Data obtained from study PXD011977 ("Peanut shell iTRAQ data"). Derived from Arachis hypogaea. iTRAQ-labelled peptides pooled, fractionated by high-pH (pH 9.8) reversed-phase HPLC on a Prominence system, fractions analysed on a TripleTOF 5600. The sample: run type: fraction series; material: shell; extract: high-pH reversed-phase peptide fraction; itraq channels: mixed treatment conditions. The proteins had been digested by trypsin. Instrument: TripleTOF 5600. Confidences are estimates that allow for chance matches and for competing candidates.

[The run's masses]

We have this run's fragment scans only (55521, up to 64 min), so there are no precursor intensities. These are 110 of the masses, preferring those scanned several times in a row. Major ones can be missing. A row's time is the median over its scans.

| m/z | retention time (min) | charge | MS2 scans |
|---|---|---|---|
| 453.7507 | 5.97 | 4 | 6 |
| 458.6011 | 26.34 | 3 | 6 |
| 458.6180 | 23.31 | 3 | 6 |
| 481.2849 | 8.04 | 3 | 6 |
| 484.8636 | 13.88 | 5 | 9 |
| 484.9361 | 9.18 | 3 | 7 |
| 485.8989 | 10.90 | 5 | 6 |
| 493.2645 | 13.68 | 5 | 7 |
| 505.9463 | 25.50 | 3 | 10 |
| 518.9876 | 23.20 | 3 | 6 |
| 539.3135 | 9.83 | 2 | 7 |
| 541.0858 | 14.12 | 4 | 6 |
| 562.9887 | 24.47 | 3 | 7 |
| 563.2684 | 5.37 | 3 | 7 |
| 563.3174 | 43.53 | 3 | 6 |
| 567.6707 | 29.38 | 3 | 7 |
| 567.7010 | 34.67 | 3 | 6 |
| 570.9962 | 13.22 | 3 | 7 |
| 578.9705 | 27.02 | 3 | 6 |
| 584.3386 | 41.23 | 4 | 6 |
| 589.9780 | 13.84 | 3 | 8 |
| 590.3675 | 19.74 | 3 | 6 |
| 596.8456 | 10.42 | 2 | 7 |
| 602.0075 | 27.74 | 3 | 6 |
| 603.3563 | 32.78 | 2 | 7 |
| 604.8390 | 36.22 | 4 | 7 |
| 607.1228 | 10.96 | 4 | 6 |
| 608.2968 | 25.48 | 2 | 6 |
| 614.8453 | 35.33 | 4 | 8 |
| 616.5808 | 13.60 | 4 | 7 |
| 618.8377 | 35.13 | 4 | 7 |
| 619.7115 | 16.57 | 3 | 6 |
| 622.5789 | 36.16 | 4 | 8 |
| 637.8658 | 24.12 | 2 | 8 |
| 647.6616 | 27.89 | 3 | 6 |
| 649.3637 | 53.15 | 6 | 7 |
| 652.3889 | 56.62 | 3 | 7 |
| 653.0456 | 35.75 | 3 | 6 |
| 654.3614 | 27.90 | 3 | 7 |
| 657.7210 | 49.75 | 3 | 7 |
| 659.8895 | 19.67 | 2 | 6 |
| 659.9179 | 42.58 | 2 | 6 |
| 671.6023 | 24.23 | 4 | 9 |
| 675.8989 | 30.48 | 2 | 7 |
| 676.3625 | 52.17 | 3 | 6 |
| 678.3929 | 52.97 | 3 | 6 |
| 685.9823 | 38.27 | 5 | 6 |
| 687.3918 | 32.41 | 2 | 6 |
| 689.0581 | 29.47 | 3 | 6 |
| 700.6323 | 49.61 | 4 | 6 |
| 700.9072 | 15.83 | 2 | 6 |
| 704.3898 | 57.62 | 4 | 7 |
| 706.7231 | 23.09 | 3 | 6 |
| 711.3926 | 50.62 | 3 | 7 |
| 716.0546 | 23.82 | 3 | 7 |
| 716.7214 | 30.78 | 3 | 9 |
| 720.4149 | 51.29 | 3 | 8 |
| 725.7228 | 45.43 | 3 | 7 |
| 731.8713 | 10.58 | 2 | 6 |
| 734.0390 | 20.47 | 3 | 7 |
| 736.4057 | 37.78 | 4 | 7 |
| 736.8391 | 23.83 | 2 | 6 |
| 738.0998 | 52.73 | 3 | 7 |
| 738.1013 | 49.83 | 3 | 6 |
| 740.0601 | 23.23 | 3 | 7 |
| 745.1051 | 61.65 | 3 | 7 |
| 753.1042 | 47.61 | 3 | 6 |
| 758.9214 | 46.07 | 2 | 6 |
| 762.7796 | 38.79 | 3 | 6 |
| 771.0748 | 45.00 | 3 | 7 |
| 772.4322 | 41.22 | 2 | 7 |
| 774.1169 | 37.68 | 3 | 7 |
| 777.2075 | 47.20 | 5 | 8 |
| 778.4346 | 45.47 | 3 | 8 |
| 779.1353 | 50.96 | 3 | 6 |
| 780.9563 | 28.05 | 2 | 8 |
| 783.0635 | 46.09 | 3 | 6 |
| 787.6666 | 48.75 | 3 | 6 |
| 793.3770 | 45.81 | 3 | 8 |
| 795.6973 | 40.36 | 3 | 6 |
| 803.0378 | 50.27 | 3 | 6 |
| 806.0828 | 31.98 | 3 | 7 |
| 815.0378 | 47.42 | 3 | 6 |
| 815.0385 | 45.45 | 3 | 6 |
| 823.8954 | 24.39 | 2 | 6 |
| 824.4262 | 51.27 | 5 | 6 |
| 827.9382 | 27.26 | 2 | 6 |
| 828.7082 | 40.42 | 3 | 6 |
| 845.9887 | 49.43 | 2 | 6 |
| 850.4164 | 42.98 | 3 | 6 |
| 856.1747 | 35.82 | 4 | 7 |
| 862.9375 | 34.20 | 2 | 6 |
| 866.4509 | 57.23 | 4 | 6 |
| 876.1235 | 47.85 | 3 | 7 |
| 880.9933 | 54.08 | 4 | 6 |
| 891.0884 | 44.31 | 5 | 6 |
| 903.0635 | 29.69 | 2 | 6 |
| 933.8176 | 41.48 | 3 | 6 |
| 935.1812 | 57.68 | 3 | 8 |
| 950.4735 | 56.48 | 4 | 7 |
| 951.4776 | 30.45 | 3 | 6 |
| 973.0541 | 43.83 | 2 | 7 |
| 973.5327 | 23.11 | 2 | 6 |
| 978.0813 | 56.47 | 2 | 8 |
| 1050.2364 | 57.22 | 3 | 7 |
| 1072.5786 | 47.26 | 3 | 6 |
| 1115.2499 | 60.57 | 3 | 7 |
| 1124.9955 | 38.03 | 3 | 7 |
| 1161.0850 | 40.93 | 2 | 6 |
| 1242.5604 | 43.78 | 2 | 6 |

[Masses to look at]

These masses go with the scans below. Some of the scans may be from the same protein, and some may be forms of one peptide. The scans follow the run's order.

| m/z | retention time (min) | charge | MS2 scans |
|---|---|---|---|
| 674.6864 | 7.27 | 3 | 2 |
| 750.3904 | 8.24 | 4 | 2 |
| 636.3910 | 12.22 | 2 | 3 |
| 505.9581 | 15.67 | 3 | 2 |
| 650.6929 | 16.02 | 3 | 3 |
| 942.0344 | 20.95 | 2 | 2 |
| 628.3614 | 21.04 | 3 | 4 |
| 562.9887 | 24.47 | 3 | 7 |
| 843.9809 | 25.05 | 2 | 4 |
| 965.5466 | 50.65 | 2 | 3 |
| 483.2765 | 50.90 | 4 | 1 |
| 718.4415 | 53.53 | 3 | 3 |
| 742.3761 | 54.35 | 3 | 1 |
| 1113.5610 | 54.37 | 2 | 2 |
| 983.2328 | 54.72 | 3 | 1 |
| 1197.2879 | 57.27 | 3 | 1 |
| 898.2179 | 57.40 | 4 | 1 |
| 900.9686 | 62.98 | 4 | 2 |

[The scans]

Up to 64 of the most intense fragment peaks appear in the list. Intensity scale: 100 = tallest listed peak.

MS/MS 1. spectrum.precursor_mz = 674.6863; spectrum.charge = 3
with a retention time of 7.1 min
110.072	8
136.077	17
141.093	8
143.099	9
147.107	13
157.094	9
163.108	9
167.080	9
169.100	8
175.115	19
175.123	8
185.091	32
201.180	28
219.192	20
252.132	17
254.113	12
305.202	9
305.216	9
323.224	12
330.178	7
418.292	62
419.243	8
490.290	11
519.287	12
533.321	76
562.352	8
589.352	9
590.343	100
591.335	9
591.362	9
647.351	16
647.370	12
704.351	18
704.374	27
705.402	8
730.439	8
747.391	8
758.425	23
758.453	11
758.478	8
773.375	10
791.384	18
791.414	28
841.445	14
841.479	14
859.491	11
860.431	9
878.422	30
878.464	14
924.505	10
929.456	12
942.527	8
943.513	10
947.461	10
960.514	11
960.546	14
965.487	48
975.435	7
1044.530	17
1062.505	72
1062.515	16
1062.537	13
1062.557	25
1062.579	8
Top hit: [+304.2054]-LN[+0.9840]GPATTPSSSGGATATAR
Reliability: near certain, 99%
Next best: nothing close
Ions assigned: y5 = 519.287, y7 = 647.351, y8 = 704.374, y9 = 791.414, y10 = 878.422, y12 = 1062.515, b1 = 418.292, b2 = 533.321, b3 = 590.343, b5 = 758.425, b6 = 859.491, b7 = 960.514, y3-NH3 = 330.178, y10-H2O = 860.431, y11-H2O = 947.461, b6-H2O = 841.479, b7-H2O = 942.527, b7-NH3 = 943.513, a3 = 562.352, a5 = 730.439, internal PS-H2O = 167.080, internal PS = 185.091

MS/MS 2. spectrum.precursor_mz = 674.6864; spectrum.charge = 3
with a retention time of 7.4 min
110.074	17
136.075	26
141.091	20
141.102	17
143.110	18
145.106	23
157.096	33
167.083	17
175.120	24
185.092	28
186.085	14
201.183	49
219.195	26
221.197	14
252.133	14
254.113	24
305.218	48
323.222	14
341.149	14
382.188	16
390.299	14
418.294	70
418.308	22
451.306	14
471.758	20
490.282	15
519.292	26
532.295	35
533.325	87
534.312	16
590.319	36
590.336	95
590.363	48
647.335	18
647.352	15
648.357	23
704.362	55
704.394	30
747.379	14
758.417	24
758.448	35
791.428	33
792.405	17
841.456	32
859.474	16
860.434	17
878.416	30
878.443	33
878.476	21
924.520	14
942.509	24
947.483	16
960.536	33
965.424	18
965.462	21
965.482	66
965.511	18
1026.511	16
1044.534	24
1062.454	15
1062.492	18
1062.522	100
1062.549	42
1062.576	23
Same precursor as scan 1 and at about the same time. The peaks in common include scan 1's b2, b3, b6, b7, y5, y7, y8 and y12.
Top hit: [+304.2054]-LN[+0.9840]GPATTPSSSGGATATAR
Reliability: near certain, 99%
Next best: nothing close
Ions assigned: y1 = 175.120, y5 = 519.292, y6 = 590.319, y7 = 647.352, y8 = 704.362, y10 = 878.443, y11 = 965.462, y12 = 1062.522, b1 = 418.294, b2 = 533.325, b3 = 590.336, b5 = 758.448, b6 = 859.474, b7 = 960.536, y10-H2O = 860.434, b6-H2O = 841.456, b7-H2O = 942.509, a1 = 390.299, internal PS-CO = 157.096, internal PS-H2O = 167.083, internal PS = 185.092, internal N[+0.9840]GPA = 341.149

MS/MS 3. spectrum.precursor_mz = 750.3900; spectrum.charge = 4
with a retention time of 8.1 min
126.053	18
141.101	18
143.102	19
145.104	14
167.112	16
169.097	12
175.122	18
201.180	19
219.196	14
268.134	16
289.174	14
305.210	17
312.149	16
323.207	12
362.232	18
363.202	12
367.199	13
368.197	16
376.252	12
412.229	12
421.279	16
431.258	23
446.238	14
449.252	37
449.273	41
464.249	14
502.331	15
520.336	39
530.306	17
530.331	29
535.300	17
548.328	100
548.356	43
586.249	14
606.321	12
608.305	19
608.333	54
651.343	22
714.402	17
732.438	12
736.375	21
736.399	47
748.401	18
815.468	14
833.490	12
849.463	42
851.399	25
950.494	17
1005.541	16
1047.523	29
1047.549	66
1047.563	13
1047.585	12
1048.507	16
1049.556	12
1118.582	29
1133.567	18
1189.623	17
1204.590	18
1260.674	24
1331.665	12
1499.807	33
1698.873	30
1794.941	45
Top hit: [+304.2054]-GSVPSTN[+0.9840]GQAPPPATAAAAPVDQPQHAR
Reliability: very likely, 90%
Next best: nothing close
Ions assigned: y1 = 175.122, y5 = 608.333, y6 = 736.375, y7 = 851.399, y8 = 950.494, y9 = 1047.523, y10 = 1118.582, y11 = 1189.623, y13 = 1331.665, y18 = 1794.941, b1 = 362.232, b2 = 449.273, b3 = 548.328, b9 = 1133.567, b10 = 1204.590, b2-H2O = 431.258, b3-H2O = 530.331, b5-H2O = 714.402, b6-H2O = 815.468, a2 = 421.279, a3 = 520.336, internal AP-CO = 141.101, internal AP = 169.097, internal APPP = 363.202, internal PPPAT = 464.249, whole tag = 305.210

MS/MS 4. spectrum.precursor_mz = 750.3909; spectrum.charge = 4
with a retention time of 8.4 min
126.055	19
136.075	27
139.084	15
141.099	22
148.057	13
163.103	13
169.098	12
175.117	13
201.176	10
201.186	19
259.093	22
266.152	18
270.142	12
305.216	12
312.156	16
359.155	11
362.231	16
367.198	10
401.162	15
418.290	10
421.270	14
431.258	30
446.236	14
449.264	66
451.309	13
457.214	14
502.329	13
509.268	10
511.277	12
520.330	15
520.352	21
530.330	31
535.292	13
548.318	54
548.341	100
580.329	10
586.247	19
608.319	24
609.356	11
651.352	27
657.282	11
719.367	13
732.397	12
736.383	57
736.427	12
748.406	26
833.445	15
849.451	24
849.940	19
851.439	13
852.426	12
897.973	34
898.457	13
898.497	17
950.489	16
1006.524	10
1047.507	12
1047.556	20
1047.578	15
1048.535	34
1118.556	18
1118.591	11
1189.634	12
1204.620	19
The same precursor as scan 3 and at about the same time. The peaks in common include scan 3's b1, b2, b3, y1, y5, y6 and y8.
Top hit: [+304.2054]-GSVPSTN[+0.9840]GQAPPPATAAAAPVDQPQHAR
Reliability: likely, 75%
Next best: nothing close
Ions assigned: y1 = 175.117, y4 = 511.277, y5 = 608.319, y6 = 736.383, y8 = 950.489, y10 = 1118.556, y17(2+) = 849.451, y18(2+) = 897.973, b1 = 362.231, b2 = 449.264, b3 = 548.341, b10 = 1204.620, y6-NH3 = 719.367, b2-H2O = 431.258, b3-H2O = 530.330, a2 = 421.270, a3 = 520.330, internal APP = 266.152, internal PVD = 312.156, internal PPAT = 367.198, internal PPPATA = 535.292, internal PSTN[+0.9840]GQ = 586.247, whole tag = 305.216

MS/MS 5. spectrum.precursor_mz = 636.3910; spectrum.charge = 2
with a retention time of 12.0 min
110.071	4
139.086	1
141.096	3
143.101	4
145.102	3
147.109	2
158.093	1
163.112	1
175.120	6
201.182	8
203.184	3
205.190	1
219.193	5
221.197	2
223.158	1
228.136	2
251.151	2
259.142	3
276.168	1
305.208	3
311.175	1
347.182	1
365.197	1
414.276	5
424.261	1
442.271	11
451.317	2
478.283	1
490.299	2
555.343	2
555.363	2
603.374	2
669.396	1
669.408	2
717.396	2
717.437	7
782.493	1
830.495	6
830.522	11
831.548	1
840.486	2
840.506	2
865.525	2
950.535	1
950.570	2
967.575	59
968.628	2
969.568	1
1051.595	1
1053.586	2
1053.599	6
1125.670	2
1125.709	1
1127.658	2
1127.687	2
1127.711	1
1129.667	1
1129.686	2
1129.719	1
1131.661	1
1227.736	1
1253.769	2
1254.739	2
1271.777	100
Top hit: [+304.2054]-HLNITLTR
Reliability: near certain, 99%
Next best: nothing close
Ions assigned: y1 = 175.120, y2 = 276.168, y4 = 490.299, y5 = 603.374, y6 = 717.437, y7 = 830.522, b1 = 442.271, b2 = 555.363, b3 = 669.396, b4 = 782.493, y1-NH3 = 158.093, y2-NH3 = 259.142, b5-H2O = 865.525, a1 = 414.276, precursor = 1271.777, H immonium = 110.071

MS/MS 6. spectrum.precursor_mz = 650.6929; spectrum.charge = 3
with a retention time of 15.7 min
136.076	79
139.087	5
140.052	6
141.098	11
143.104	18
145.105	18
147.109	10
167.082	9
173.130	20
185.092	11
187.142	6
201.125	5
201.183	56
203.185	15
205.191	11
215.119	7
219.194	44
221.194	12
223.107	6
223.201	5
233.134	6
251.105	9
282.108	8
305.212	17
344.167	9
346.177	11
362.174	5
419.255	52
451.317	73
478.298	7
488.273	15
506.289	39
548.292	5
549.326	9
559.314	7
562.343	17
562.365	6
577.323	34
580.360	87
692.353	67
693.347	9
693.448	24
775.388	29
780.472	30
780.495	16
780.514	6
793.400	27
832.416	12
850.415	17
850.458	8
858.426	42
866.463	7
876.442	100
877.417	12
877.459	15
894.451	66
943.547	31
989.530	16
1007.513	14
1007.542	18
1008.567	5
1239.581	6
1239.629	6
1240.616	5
Top hit: [+304.2054]-NSADTTIYSIEK[+304.2054]
Reliability: near certain, 99%
Next best: nothing close
Ions assigned: y1 = 451.317, y2 = 580.360, y3 = 693.448, y4 = 780.472, y5 = 943.547, b1 = 419.255, b2 = 506.289, b3 = 577.323, b4 = 692.353, b5 = 793.400, b6 = 894.451, b7 = 1007.542, y2-H2O = 562.343, b2-H2O = 488.273, b3-H2O = 559.314, b5-H2O = 775.388, b6-H2O = 876.442, b6-NH3 = 877.417, b7-H2O = 989.530, b9-H2O = 1239.629, b9-NH3 = 1240.616, a2 = 478.298, a3 = 549.326, internal SI-CO = 173.130, internal SI = 201.125, internal YS-CO = 223.107, internal YS = 251.105, Y immonium = 136.076, whole tag = 305.212

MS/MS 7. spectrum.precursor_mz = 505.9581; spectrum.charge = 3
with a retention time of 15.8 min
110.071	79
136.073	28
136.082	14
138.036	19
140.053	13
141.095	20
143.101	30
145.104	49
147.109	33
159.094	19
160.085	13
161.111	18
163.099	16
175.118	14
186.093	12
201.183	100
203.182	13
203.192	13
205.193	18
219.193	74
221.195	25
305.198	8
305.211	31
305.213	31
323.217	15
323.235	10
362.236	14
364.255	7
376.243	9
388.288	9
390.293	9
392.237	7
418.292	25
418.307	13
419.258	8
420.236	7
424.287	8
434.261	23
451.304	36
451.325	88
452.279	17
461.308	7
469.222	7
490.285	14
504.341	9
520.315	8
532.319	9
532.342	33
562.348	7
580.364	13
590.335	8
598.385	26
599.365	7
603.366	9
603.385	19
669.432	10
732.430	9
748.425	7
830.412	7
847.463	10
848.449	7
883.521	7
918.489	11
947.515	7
Top hit: [+304.2054]-INAEDAFK[+304.2054]
Reliability: near certain, 99%
Next best: nothing close
Ions assigned: y1 = 451.325, y2 = 598.385, y3 = 669.432, b1 = 418.292, b2 = 532.342, b3 = 603.385, b4 = 732.430, b5 = 847.463, b6 = 918.489, b5-NH3 = 830.412, a2 = 504.341

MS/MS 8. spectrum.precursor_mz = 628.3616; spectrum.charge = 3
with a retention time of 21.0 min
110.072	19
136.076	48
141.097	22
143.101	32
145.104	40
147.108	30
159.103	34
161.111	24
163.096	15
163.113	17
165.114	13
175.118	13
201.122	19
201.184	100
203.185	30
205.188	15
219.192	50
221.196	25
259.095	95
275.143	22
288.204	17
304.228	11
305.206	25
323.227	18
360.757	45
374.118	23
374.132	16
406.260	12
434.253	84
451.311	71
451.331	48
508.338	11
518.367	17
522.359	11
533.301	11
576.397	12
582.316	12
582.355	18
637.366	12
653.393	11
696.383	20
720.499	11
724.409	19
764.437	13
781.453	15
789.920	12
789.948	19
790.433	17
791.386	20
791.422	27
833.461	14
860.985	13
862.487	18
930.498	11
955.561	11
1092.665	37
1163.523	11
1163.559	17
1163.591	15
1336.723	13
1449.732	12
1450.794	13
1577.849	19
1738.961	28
Top hit: [+304.2054]-EIEDAVSDLRK[+304.2054]
Reliability: very likely, 95%
Next best: nothing close
Ions assigned: y1 = 451.311, y3 = 720.499, y3(2+) = 360.757, y7 = 1092.665, y9 = 1336.723, b1 = 434.253, b4 = 791.422, b8 = 1163.559, a1 = 406.260

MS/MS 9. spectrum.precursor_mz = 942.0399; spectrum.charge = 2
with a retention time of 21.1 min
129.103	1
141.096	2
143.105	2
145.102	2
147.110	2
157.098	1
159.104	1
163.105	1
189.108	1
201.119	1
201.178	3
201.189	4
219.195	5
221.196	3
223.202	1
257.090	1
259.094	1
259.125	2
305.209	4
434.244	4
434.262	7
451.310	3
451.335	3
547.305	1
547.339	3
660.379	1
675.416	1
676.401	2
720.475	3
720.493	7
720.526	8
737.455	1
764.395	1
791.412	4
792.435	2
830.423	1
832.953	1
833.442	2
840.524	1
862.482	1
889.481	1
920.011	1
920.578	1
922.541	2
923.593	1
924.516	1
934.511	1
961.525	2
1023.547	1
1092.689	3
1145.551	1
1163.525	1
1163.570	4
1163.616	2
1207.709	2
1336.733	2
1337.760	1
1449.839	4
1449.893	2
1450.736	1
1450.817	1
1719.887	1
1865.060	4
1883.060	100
The same neutral mass as scan 8, in a different charge state and at about the same time. Shared peaks include that scan's b1, b4, b8, y1, y3 and y9.
Top hit: [+304.2054]-EIEDAVSDLRK[+304.2054]
Reliability: near certain, 99%
Next best: nothing close
Ions assigned: y1 = 451.310, y3 = 720.493, y7 = 1092.689, y8 = 1207.709, y9 = 1336.733, y10 = 1449.839, b1 = 434.262, b2 = 547.339, b4 = 791.412, b6 = 961.525, b8 = 1163.570, b8-H2O = 1145.551

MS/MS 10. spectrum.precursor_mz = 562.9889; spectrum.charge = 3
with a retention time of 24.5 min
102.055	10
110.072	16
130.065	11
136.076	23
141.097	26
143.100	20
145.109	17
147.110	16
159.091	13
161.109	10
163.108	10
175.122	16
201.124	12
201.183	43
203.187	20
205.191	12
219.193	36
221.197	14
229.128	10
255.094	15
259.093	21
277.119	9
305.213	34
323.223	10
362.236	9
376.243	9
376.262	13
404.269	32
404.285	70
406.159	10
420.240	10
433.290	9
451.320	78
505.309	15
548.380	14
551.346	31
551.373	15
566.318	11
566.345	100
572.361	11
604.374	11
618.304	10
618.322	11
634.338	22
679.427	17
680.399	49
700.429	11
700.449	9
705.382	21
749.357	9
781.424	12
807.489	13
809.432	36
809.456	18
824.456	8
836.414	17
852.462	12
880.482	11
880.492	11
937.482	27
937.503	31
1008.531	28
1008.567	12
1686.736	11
Top hit: [+304.2054]-VFEEAGALDK[+304.2054]
Reliability: near certain, 99%
Next best: nothing close
Ions assigned: y1 = 451.320, y2 = 566.345, y3 = 679.427, y5 = 807.489, b1 = 404.285, b2 = 551.346, b3 = 680.399, b4 = 809.432, b5 = 880.482, b6 = 937.503, b7 = 1008.531, internal FEE = 406.159, E immonium = 102.055, whole tag = 305.213

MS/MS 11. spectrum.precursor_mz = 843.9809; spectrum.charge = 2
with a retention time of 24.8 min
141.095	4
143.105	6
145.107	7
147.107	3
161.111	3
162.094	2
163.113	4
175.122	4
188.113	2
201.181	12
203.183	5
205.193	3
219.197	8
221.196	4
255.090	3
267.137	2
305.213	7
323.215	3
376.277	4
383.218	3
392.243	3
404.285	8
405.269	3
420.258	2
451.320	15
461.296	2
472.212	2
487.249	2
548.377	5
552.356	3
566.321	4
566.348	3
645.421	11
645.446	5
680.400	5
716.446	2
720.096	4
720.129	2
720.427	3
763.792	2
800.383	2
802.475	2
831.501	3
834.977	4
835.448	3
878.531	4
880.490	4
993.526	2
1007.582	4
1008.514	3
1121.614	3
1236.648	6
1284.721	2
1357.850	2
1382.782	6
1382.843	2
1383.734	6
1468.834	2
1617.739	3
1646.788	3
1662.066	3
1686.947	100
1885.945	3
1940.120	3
The same neutral mass as scan 10, at another charge and at about the same time. The peaks in common include scan 10's b1, b3, b5, b7, y1 and y2.
Top hit: [+304.2054]-VFEEAGALDK[+304.2054]
Reliability: near certain, 99%
Next best: nothing close
Ions assigned: y1 = 451.320, y2 = 566.348, y6 = 878.531, y7 = 1007.582, b1 = 404.285, b3 = 680.400, b5 = 880.490, b7 = 1008.514, b8 = 1121.614, b9 = 1236.648, precursor-H2O(2+) = 834.977, whole tag = 305.213

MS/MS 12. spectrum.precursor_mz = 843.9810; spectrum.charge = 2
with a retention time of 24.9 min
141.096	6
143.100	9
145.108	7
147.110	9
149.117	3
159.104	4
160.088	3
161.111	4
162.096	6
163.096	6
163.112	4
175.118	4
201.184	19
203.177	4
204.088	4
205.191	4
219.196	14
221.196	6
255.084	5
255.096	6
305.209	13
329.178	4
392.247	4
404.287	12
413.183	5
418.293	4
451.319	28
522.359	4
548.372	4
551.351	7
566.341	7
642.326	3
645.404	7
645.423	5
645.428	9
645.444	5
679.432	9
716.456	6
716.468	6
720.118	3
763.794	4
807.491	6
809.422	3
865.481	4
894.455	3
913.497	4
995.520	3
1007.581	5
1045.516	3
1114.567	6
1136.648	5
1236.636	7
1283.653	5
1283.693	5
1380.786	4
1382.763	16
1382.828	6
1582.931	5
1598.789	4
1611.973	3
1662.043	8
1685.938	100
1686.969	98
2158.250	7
Same precursor as scan 11 and at about the same time. The peaks in common include scan 11's b1, b9, y1, y2 and y7.
Top hit: [+304.2054]-VFEEAGALDK[+304.2054]
Reliability: near certain, 99%
Next best: nothing close
Ions assigned: y1 = 451.319, y2 = 566.341, y3 = 679.432, y5 = 807.491, y7 = 1007.581, y9 = 1283.693, b1 = 404.287, b2 = 551.351, b4 = 809.422, b9 = 1236.636, precursor = 1686.969

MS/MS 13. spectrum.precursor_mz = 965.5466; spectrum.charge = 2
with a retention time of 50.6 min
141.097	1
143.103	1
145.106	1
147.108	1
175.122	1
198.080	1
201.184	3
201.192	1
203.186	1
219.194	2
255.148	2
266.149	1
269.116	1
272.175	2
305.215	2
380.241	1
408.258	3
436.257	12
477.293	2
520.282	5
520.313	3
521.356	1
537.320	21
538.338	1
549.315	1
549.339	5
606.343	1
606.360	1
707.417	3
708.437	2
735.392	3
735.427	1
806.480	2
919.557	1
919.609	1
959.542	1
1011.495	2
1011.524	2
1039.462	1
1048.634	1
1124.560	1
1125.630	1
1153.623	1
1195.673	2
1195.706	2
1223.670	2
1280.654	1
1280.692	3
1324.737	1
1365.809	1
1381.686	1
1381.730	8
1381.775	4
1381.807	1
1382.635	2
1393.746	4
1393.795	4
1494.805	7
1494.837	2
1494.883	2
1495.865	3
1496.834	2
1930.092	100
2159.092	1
Top hit: [+304.2054]-MLGEFELVGIPPAPR
Reliability: near certain, 99%
Next best: nothing close
Ions assigned: y1 = 175.122, y2 = 272.175, y5 = 537.320, y7 = 707.417, y8 = 806.480, y9 = 919.557, y10 = 1048.634, y11 = 1195.673, y12 = 1324.737, y13 = 1381.730, y14 = 1494.837, b1 = 436.257, b2 = 549.339, b3 = 606.360, b4 = 735.392, b6 = 1011.524, b8 = 1223.670, b9 = 1280.692, b10 = 1393.746, y2-NH3 = 255.148, y5-NH3 = 520.282, a1 = 408.258, precursor = 1930.092, internal PPA = 266.149, whole tag = 305.215

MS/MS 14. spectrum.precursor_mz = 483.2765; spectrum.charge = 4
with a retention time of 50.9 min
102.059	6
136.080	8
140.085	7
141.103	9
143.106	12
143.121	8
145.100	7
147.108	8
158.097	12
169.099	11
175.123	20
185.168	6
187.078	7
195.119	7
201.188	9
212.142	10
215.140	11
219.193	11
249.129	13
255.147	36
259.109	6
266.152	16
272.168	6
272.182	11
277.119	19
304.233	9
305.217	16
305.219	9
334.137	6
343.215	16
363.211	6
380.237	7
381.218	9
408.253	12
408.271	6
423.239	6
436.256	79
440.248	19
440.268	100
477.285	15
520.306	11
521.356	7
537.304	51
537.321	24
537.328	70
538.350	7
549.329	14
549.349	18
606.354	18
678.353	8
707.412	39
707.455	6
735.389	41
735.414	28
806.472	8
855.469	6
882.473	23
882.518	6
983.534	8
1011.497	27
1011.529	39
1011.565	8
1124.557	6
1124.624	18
The same neutral mass as scan 13, in a different charge state and at about the same time. Shared peaks include that scan's b1, b2, b3, b4, y2, y5, y7 and y8.
Top hit: [+304.2054]-MLGEFELVGIPPAPR
Reliability: near certain, 99%
Next best: nothing close
Ions assigned: y2 = 272.168, y3 = 343.215, y4 = 440.268, y5 = 537.321, y7 = 707.412, y8 = 806.472, b1 = 436.256, b2 = 549.329, b3 = 606.354, b4 = 735.389, b5 = 882.473, b6 = 1011.497, y2-NH3 = 255.147, y4-NH3 = 423.239, a1 = 408.253, internal GEF = 334.137

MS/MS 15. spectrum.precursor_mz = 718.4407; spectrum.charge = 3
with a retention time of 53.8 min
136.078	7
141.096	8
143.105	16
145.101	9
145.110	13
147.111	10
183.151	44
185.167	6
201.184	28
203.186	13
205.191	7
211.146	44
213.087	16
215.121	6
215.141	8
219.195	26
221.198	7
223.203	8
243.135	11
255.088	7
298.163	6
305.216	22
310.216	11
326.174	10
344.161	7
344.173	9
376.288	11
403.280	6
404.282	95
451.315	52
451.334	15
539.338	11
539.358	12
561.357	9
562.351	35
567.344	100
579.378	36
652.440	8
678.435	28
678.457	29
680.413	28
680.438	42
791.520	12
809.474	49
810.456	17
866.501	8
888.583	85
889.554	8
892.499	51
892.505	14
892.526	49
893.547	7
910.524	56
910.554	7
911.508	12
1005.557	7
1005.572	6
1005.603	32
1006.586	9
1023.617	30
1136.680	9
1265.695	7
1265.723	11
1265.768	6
Top hit: [+304.2054]-VYIETILEPLVQK[+304.2054]
Reliability: near certain, 99%
Next best: nothing close
Ions assigned: y1 = 451.315, y2 = 579.378, y3 = 678.435, y4 = 791.520, y5 = 888.583, b1 = 404.282, b2 = 567.344, b3 = 680.438, b4 = 809.474, b5 = 910.524, b6 = 1023.617, b7 = 1136.680, b8 = 1265.723, y2-NH3 = 562.351, y12-H2O(2+) = 866.501, b5-H2O = 892.505, b6-H2O = 1005.603, a1 = 376.288, a2 = 539.358, a3 = 652.440, internal PL-CO = 183.151, internal PL = 211.146, internal TI = 215.141, internal IE = 243.135, internal PLV = 310.216, Y immonium = 136.078, whole tag = 305.216

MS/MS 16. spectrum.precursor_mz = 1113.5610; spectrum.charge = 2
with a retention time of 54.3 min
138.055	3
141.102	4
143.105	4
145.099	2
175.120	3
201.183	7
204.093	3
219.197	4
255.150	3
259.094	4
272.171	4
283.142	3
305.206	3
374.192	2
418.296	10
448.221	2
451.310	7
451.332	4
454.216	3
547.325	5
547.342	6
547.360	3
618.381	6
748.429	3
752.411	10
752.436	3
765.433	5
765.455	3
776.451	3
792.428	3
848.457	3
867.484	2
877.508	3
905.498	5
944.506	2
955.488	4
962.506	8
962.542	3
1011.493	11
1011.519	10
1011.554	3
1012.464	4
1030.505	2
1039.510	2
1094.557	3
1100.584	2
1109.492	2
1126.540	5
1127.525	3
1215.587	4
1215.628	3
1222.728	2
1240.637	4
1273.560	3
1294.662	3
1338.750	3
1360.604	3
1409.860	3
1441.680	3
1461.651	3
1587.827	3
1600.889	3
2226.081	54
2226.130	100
Top hit: [+304.2054]-LEAFTSFN[+0.9840]GSDFYGLPR
Reliability: near certain, 99%
Next best: nothing close
Ions assigned: y1 = 175.120, y2 = 272.171, y6 = 752.411, y9 = 1011.493, y11 = 1273.560, y12 = 1360.604, y13 = 1461.651, b1 = 418.296, b2 = 547.342, b3 = 618.381, b4 = 765.455, b7 = 1100.584, b8 = 1215.628, y2-NH3 = 255.150, y10-NH3 = 1109.492

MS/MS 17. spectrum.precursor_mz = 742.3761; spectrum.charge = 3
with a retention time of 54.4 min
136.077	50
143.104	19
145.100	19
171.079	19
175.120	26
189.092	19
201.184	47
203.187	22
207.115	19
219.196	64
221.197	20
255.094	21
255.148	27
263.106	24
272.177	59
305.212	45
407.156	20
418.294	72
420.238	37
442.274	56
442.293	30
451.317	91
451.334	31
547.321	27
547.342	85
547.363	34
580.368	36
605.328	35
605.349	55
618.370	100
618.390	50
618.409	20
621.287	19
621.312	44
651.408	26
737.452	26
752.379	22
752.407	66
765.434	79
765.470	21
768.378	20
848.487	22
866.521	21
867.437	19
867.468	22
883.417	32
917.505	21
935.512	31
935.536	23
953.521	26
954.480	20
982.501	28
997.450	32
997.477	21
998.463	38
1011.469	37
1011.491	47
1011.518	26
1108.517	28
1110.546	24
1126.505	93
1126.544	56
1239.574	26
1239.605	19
Compared with scan 16, this peptide measures about 1.00 Da lighter. Recurring here: scan 16's b1, b2, b3, y1, y2, y6 and y9.
Top hit: [+304.2054]-LEAFTSFNGSDFYGLPR
Reliability: near certain, 99%
Next best: nothing close
Ions assigned: y1 = 175.120, y2 = 272.177, y4 = 442.274, y5 = 605.349, y6 = 752.407, y7 = 867.437, y8 = 954.480, y9 = 1011.491, b1 = 418.294, b2 = 547.342, b3 = 618.370, b4 = 765.434, b6 = 953.521, y2-NH3 = 255.148, y10-NH3 = 1108.517, b5-H2O = 848.487, b6-H2O = 935.512, a4 = 737.452, internal GSDF = 407.156, Y immonium = 136.077, whole tag = 305.212

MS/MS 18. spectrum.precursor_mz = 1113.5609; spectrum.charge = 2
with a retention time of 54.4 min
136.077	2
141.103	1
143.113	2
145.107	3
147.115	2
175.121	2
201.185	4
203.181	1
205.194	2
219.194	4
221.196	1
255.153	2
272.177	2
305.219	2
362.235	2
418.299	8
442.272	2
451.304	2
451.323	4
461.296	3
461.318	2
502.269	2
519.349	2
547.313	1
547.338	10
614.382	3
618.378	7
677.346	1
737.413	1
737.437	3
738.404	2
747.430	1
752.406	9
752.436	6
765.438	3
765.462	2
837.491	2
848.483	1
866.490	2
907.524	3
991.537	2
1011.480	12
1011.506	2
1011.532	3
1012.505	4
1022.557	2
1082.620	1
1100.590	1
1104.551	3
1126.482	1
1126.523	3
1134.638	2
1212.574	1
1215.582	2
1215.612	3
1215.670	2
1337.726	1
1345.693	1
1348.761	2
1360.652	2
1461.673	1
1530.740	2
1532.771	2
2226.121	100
The same precursor as scan 16 and at about the same time. Shared peaks include that scan's b3, b4, b7, b8, y1, y6, y9 and y13.
Top hit: [+304.2054]-LEAFTSFN[+0.9840]GSDFYGLPR
Reliability: near certain, 99%
Next best: nothing close
Ions assigned: y1 = 175.121, y4 = 442.272, y6 = 752.406, y9 = 1011.480, y10 = 1126.523, y13 = 1461.673, b1 = 418.299, b2 = 547.338, b3 = 618.378, b4 = 765.438, b5 = 866.490, b7 = 1100.590, b8 = 1215.612, b4-H2O = 747.430, b5-H2O = 848.483, a2 = 519.349, precursor-H2O(2+) = 1104.551, Y immonium = 136.077

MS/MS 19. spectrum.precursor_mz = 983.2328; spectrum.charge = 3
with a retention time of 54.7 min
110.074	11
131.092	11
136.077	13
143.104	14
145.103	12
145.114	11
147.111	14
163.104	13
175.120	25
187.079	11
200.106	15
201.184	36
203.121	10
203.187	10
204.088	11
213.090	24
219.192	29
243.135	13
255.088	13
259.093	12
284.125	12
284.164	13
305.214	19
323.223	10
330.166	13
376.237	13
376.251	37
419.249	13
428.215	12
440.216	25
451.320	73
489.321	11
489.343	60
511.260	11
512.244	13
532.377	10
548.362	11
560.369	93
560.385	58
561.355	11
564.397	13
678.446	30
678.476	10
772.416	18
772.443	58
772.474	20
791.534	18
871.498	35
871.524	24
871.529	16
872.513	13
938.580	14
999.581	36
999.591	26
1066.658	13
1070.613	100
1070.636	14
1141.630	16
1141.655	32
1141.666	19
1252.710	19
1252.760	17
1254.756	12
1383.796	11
Top hit: [+304.2054]-ALAPDVQAALEAQLGEQFINLK[+304.2054]
Reliability: near certain, 99%
Next best: nothing close
Ions assigned: y1 = 451.320, y2 = 564.397, y3 = 678.446, y4 = 791.534, y5 = 938.580, y6 = 1066.658, y8 = 1252.710, b1 = 376.251, b2 = 489.343, b3 = 560.369, b5 = 772.443, b6 = 871.524, b7 = 999.581, b8 = 1070.613, b9 = 1141.655, b10 = 1254.756, b11 = 1383.796, a3 = 532.377, internal PD = 213.090, internal LE = 243.135, internal APD = 284.125, internal QLGE = 428.215, internal PDVQ = 440.216, whole tag = 305.214

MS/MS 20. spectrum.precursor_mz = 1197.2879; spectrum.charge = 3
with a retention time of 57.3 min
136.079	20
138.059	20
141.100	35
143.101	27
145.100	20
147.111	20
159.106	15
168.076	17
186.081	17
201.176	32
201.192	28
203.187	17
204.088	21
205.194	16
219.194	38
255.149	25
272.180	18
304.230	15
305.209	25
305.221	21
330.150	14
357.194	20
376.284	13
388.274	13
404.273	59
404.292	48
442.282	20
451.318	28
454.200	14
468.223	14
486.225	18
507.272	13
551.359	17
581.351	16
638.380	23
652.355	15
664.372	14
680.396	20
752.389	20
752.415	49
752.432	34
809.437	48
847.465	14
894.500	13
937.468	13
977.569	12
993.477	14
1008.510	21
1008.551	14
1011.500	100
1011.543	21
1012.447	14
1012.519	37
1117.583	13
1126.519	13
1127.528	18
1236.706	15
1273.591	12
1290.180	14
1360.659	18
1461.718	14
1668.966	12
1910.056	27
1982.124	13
Compared with scan 16, the neutral mass is about 1363.73 Da heavier. Recurring here: that scan's y6 and y9. Moved by the same mass: scan 16's b3 to 1982.124 (b13 here).
Top hit: [+304.2054]-VFEEAGALDK[+304.2054]LEAFTSFN[+0.9840]GSDFYGLPR
Reliability: very likely, 90%
Next best: nothing close
Ions assigned: y4 = 442.282, y6 = 752.415, y9 = 1011.500, y10 = 1126.519, y11 = 1273.591, b1 = 404.273, b2 = 551.359, b3 = 680.396, b4 = 809.437, b7 = 1008.551, b10 = 1668.966, b13 = 1982.124, b18(2+) = 1290.180, y2-NH3 = 255.149, y9-H2O = 993.477, a1 = 376.284, Y immonium = 136.079

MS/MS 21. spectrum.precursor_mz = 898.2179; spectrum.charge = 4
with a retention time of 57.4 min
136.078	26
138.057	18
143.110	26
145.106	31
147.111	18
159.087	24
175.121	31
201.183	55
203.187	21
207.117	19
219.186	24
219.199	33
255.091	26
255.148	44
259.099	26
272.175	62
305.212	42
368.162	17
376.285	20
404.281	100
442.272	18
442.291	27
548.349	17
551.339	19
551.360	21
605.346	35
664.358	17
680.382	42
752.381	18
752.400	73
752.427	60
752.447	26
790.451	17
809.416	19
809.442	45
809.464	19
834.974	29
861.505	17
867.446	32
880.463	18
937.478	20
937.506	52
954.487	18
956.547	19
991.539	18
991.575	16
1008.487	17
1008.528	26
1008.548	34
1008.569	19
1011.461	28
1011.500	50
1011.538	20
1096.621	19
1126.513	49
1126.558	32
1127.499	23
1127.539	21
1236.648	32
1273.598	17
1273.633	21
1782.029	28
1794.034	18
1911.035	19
Same neutral mass as scan 20, in a different charge state and at about the same time. Shared peaks include that scan's b3, b4, b7, y4, y6, y9, y10 and y11.
Top hit: [+304.2054]-VFEEAGALDK[+304.2054]LEAFTSFN[+0.9840]GSDFYGLPR
Reliability: near certain, 98%
Next best: nothing close
Ions assigned: y1 = 175.121, y2 = 272.175, y4 = 442.272, y5 = 605.346, y6 = 752.400, y7 = 867.446, y9 = 1011.500, y10 = 1126.513, y11 = 1273.598, b1 = 404.281, b2 = 551.360, b3 = 680.382, b4 = 809.442, b5 = 880.463, b6 = 937.506, b7 = 1008.528, b9 = 1236.648, b10(2+) = 834.974, b11 = 1782.029, b12 = 1911.035, b13(2+) = 991.539, y2-NH3 = 255.148, a1 = 376.285, internal FYG = 368.162, Y immonium = 136.078, whole tag = 305.212

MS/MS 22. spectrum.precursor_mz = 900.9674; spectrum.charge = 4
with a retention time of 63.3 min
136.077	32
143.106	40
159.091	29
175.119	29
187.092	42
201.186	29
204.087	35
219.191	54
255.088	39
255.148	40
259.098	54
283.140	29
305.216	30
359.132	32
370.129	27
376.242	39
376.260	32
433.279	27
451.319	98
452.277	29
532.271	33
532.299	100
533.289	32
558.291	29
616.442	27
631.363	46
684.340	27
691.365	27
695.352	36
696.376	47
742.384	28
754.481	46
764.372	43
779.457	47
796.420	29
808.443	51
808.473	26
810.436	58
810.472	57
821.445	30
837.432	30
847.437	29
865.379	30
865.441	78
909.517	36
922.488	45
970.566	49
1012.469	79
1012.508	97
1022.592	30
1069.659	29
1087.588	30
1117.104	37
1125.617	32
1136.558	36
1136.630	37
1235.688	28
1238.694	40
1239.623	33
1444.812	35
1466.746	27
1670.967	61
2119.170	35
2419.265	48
Top hit: [+304.2054]-ATN[+0.9840]GDTFLGGEDFDNALLDFLVSEFK[+304.2054]R
Reliability: very likely, 85%
Next best: nothing close
Ions assigned: y1 = 175.119, y3 = 754.481, y5 = 970.566, y9 = 1444.812, y10(2+) = 779.457, y11 = 1670.967, y16(2+) = 1117.104, y18 = 2419.265, b5 = 764.372, b7 = 1012.469, b10 = 1239.623, whole tag = 305.216

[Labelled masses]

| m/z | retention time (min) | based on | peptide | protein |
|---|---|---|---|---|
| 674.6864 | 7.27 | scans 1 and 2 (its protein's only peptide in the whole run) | [+304.2054]-LN[+0.9840]GPATTPSSSGGATATAR | ELYS-like domain-containing protein (A0A444WUK4) (rests on one peptide) |
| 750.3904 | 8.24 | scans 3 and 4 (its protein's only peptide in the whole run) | [+304.2054]-GSVPSTN[+0.9840]GQAPPPATAAAAPVDQPQHAR | Nucleobase-ascorbate transporter (A0A445AAF0) (rests on one peptide) |
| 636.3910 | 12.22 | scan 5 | [+304.2054]-HLNITLTR | Heat shock 70 kDa protein, mitochondrial (A0A445BAR6) |
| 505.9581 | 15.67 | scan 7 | [+304.2054]-INAEDAFK[+304.2054] | biotin carboxylase (A0A445DVB4) |
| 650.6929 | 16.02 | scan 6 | [+304.2054]-NSADTTIYSIEK[+304.2054] | Heat shock 70 kDa protein, mitochondrial (A0A445BAR6) |
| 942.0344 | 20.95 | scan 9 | [+304.2054]-EIEDAVSDLRK[+304.2054] | a variant or close relative of Heat shock 70 kDa protein, mitochondrial (A0A445BAR6) |
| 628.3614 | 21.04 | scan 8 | [+304.2054]-EIEDAVSDLRK[+304.2054] | a variant or close relative of Heat shock 70 kDa protein, mitochondrial (A0A445BAR6) |
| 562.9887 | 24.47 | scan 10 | [+304.2054]-VFEEAGALDK[+304.2054] | Dihydroorotase, mitochondrial (A0A445EE54) |
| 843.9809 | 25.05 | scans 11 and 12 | [+304.2054]-VFEEAGALDK[+304.2054] | Dihydroorotase, mitochondrial (A0A445EE54) |
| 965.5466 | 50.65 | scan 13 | [+304.2054]-MLGEFELVGIPPAPR | Heat shock 70 kDa protein, mitochondrial (A0A445BAR6) |
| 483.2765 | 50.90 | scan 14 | [+304.2054]-MLGEFELVGIPPAPR | Heat shock 70 kDa protein, mitochondrial (A0A445BAR6) |
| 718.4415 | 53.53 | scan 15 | [+304.2054]-VYIETILEPLVQK[+304.2054] | Dihydroorotase, mitochondrial (A0A445EE54) |
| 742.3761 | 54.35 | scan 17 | [+304.2054]-LEAFTSFNGSDFYGLPR | Dihydroorotase, mitochondrial (A0A445EE54) |
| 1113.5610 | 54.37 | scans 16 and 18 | [+304.2054]-LEAFTSFN[+0.9840]GSDFYGLPR | Dihydroorotase, mitochondrial (A0A445EE54) |
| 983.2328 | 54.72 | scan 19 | [+304.2054]-ALAPDVQAALEAQLGEQFINLK[+304.2054] | Heat shock 70 kDa protein, mitochondrial (A0A445BAR6) |
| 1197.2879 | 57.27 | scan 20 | [+304.2054]-VFEEAGALDK[+304.2054]LEAFTSFN[+0.9840]GSDFYGLPR | Dihydroorotase, mitochondrial (A0A445EE54) |
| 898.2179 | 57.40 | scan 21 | [+304.2054]-VFEEAGALDK[+304.2054]LEAFTSFN[+0.9840]GSDFYGLPR | Dihydroorotase, mitochondrial (A0A445EE54) |
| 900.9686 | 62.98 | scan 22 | [+304.2054]-ATN[+0.9840]GDTFLGGEDFDNALLDFLVSEFK[+304.2054]R | Heat shock 70 kDa protein, mitochondrial (A0A445BAR6) |

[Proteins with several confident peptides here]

- Scans 5, 6, 8, 9, 13, 14, 19 and 22: 6 peptides of Heat shock 70 kDa protein, mitochondrial (Ahy_A10g050887, A0A445BAR6) or of its close relatives.
- Scans 10, 11, 12, 15, 16, 17, 18, 20 and 21: 4 peptides of Dihydroorotase, mitochondrial (Ahy_A02g008320, A0A445EE54). These scans cover residues 207-219 and 334-360 of its 401 residues.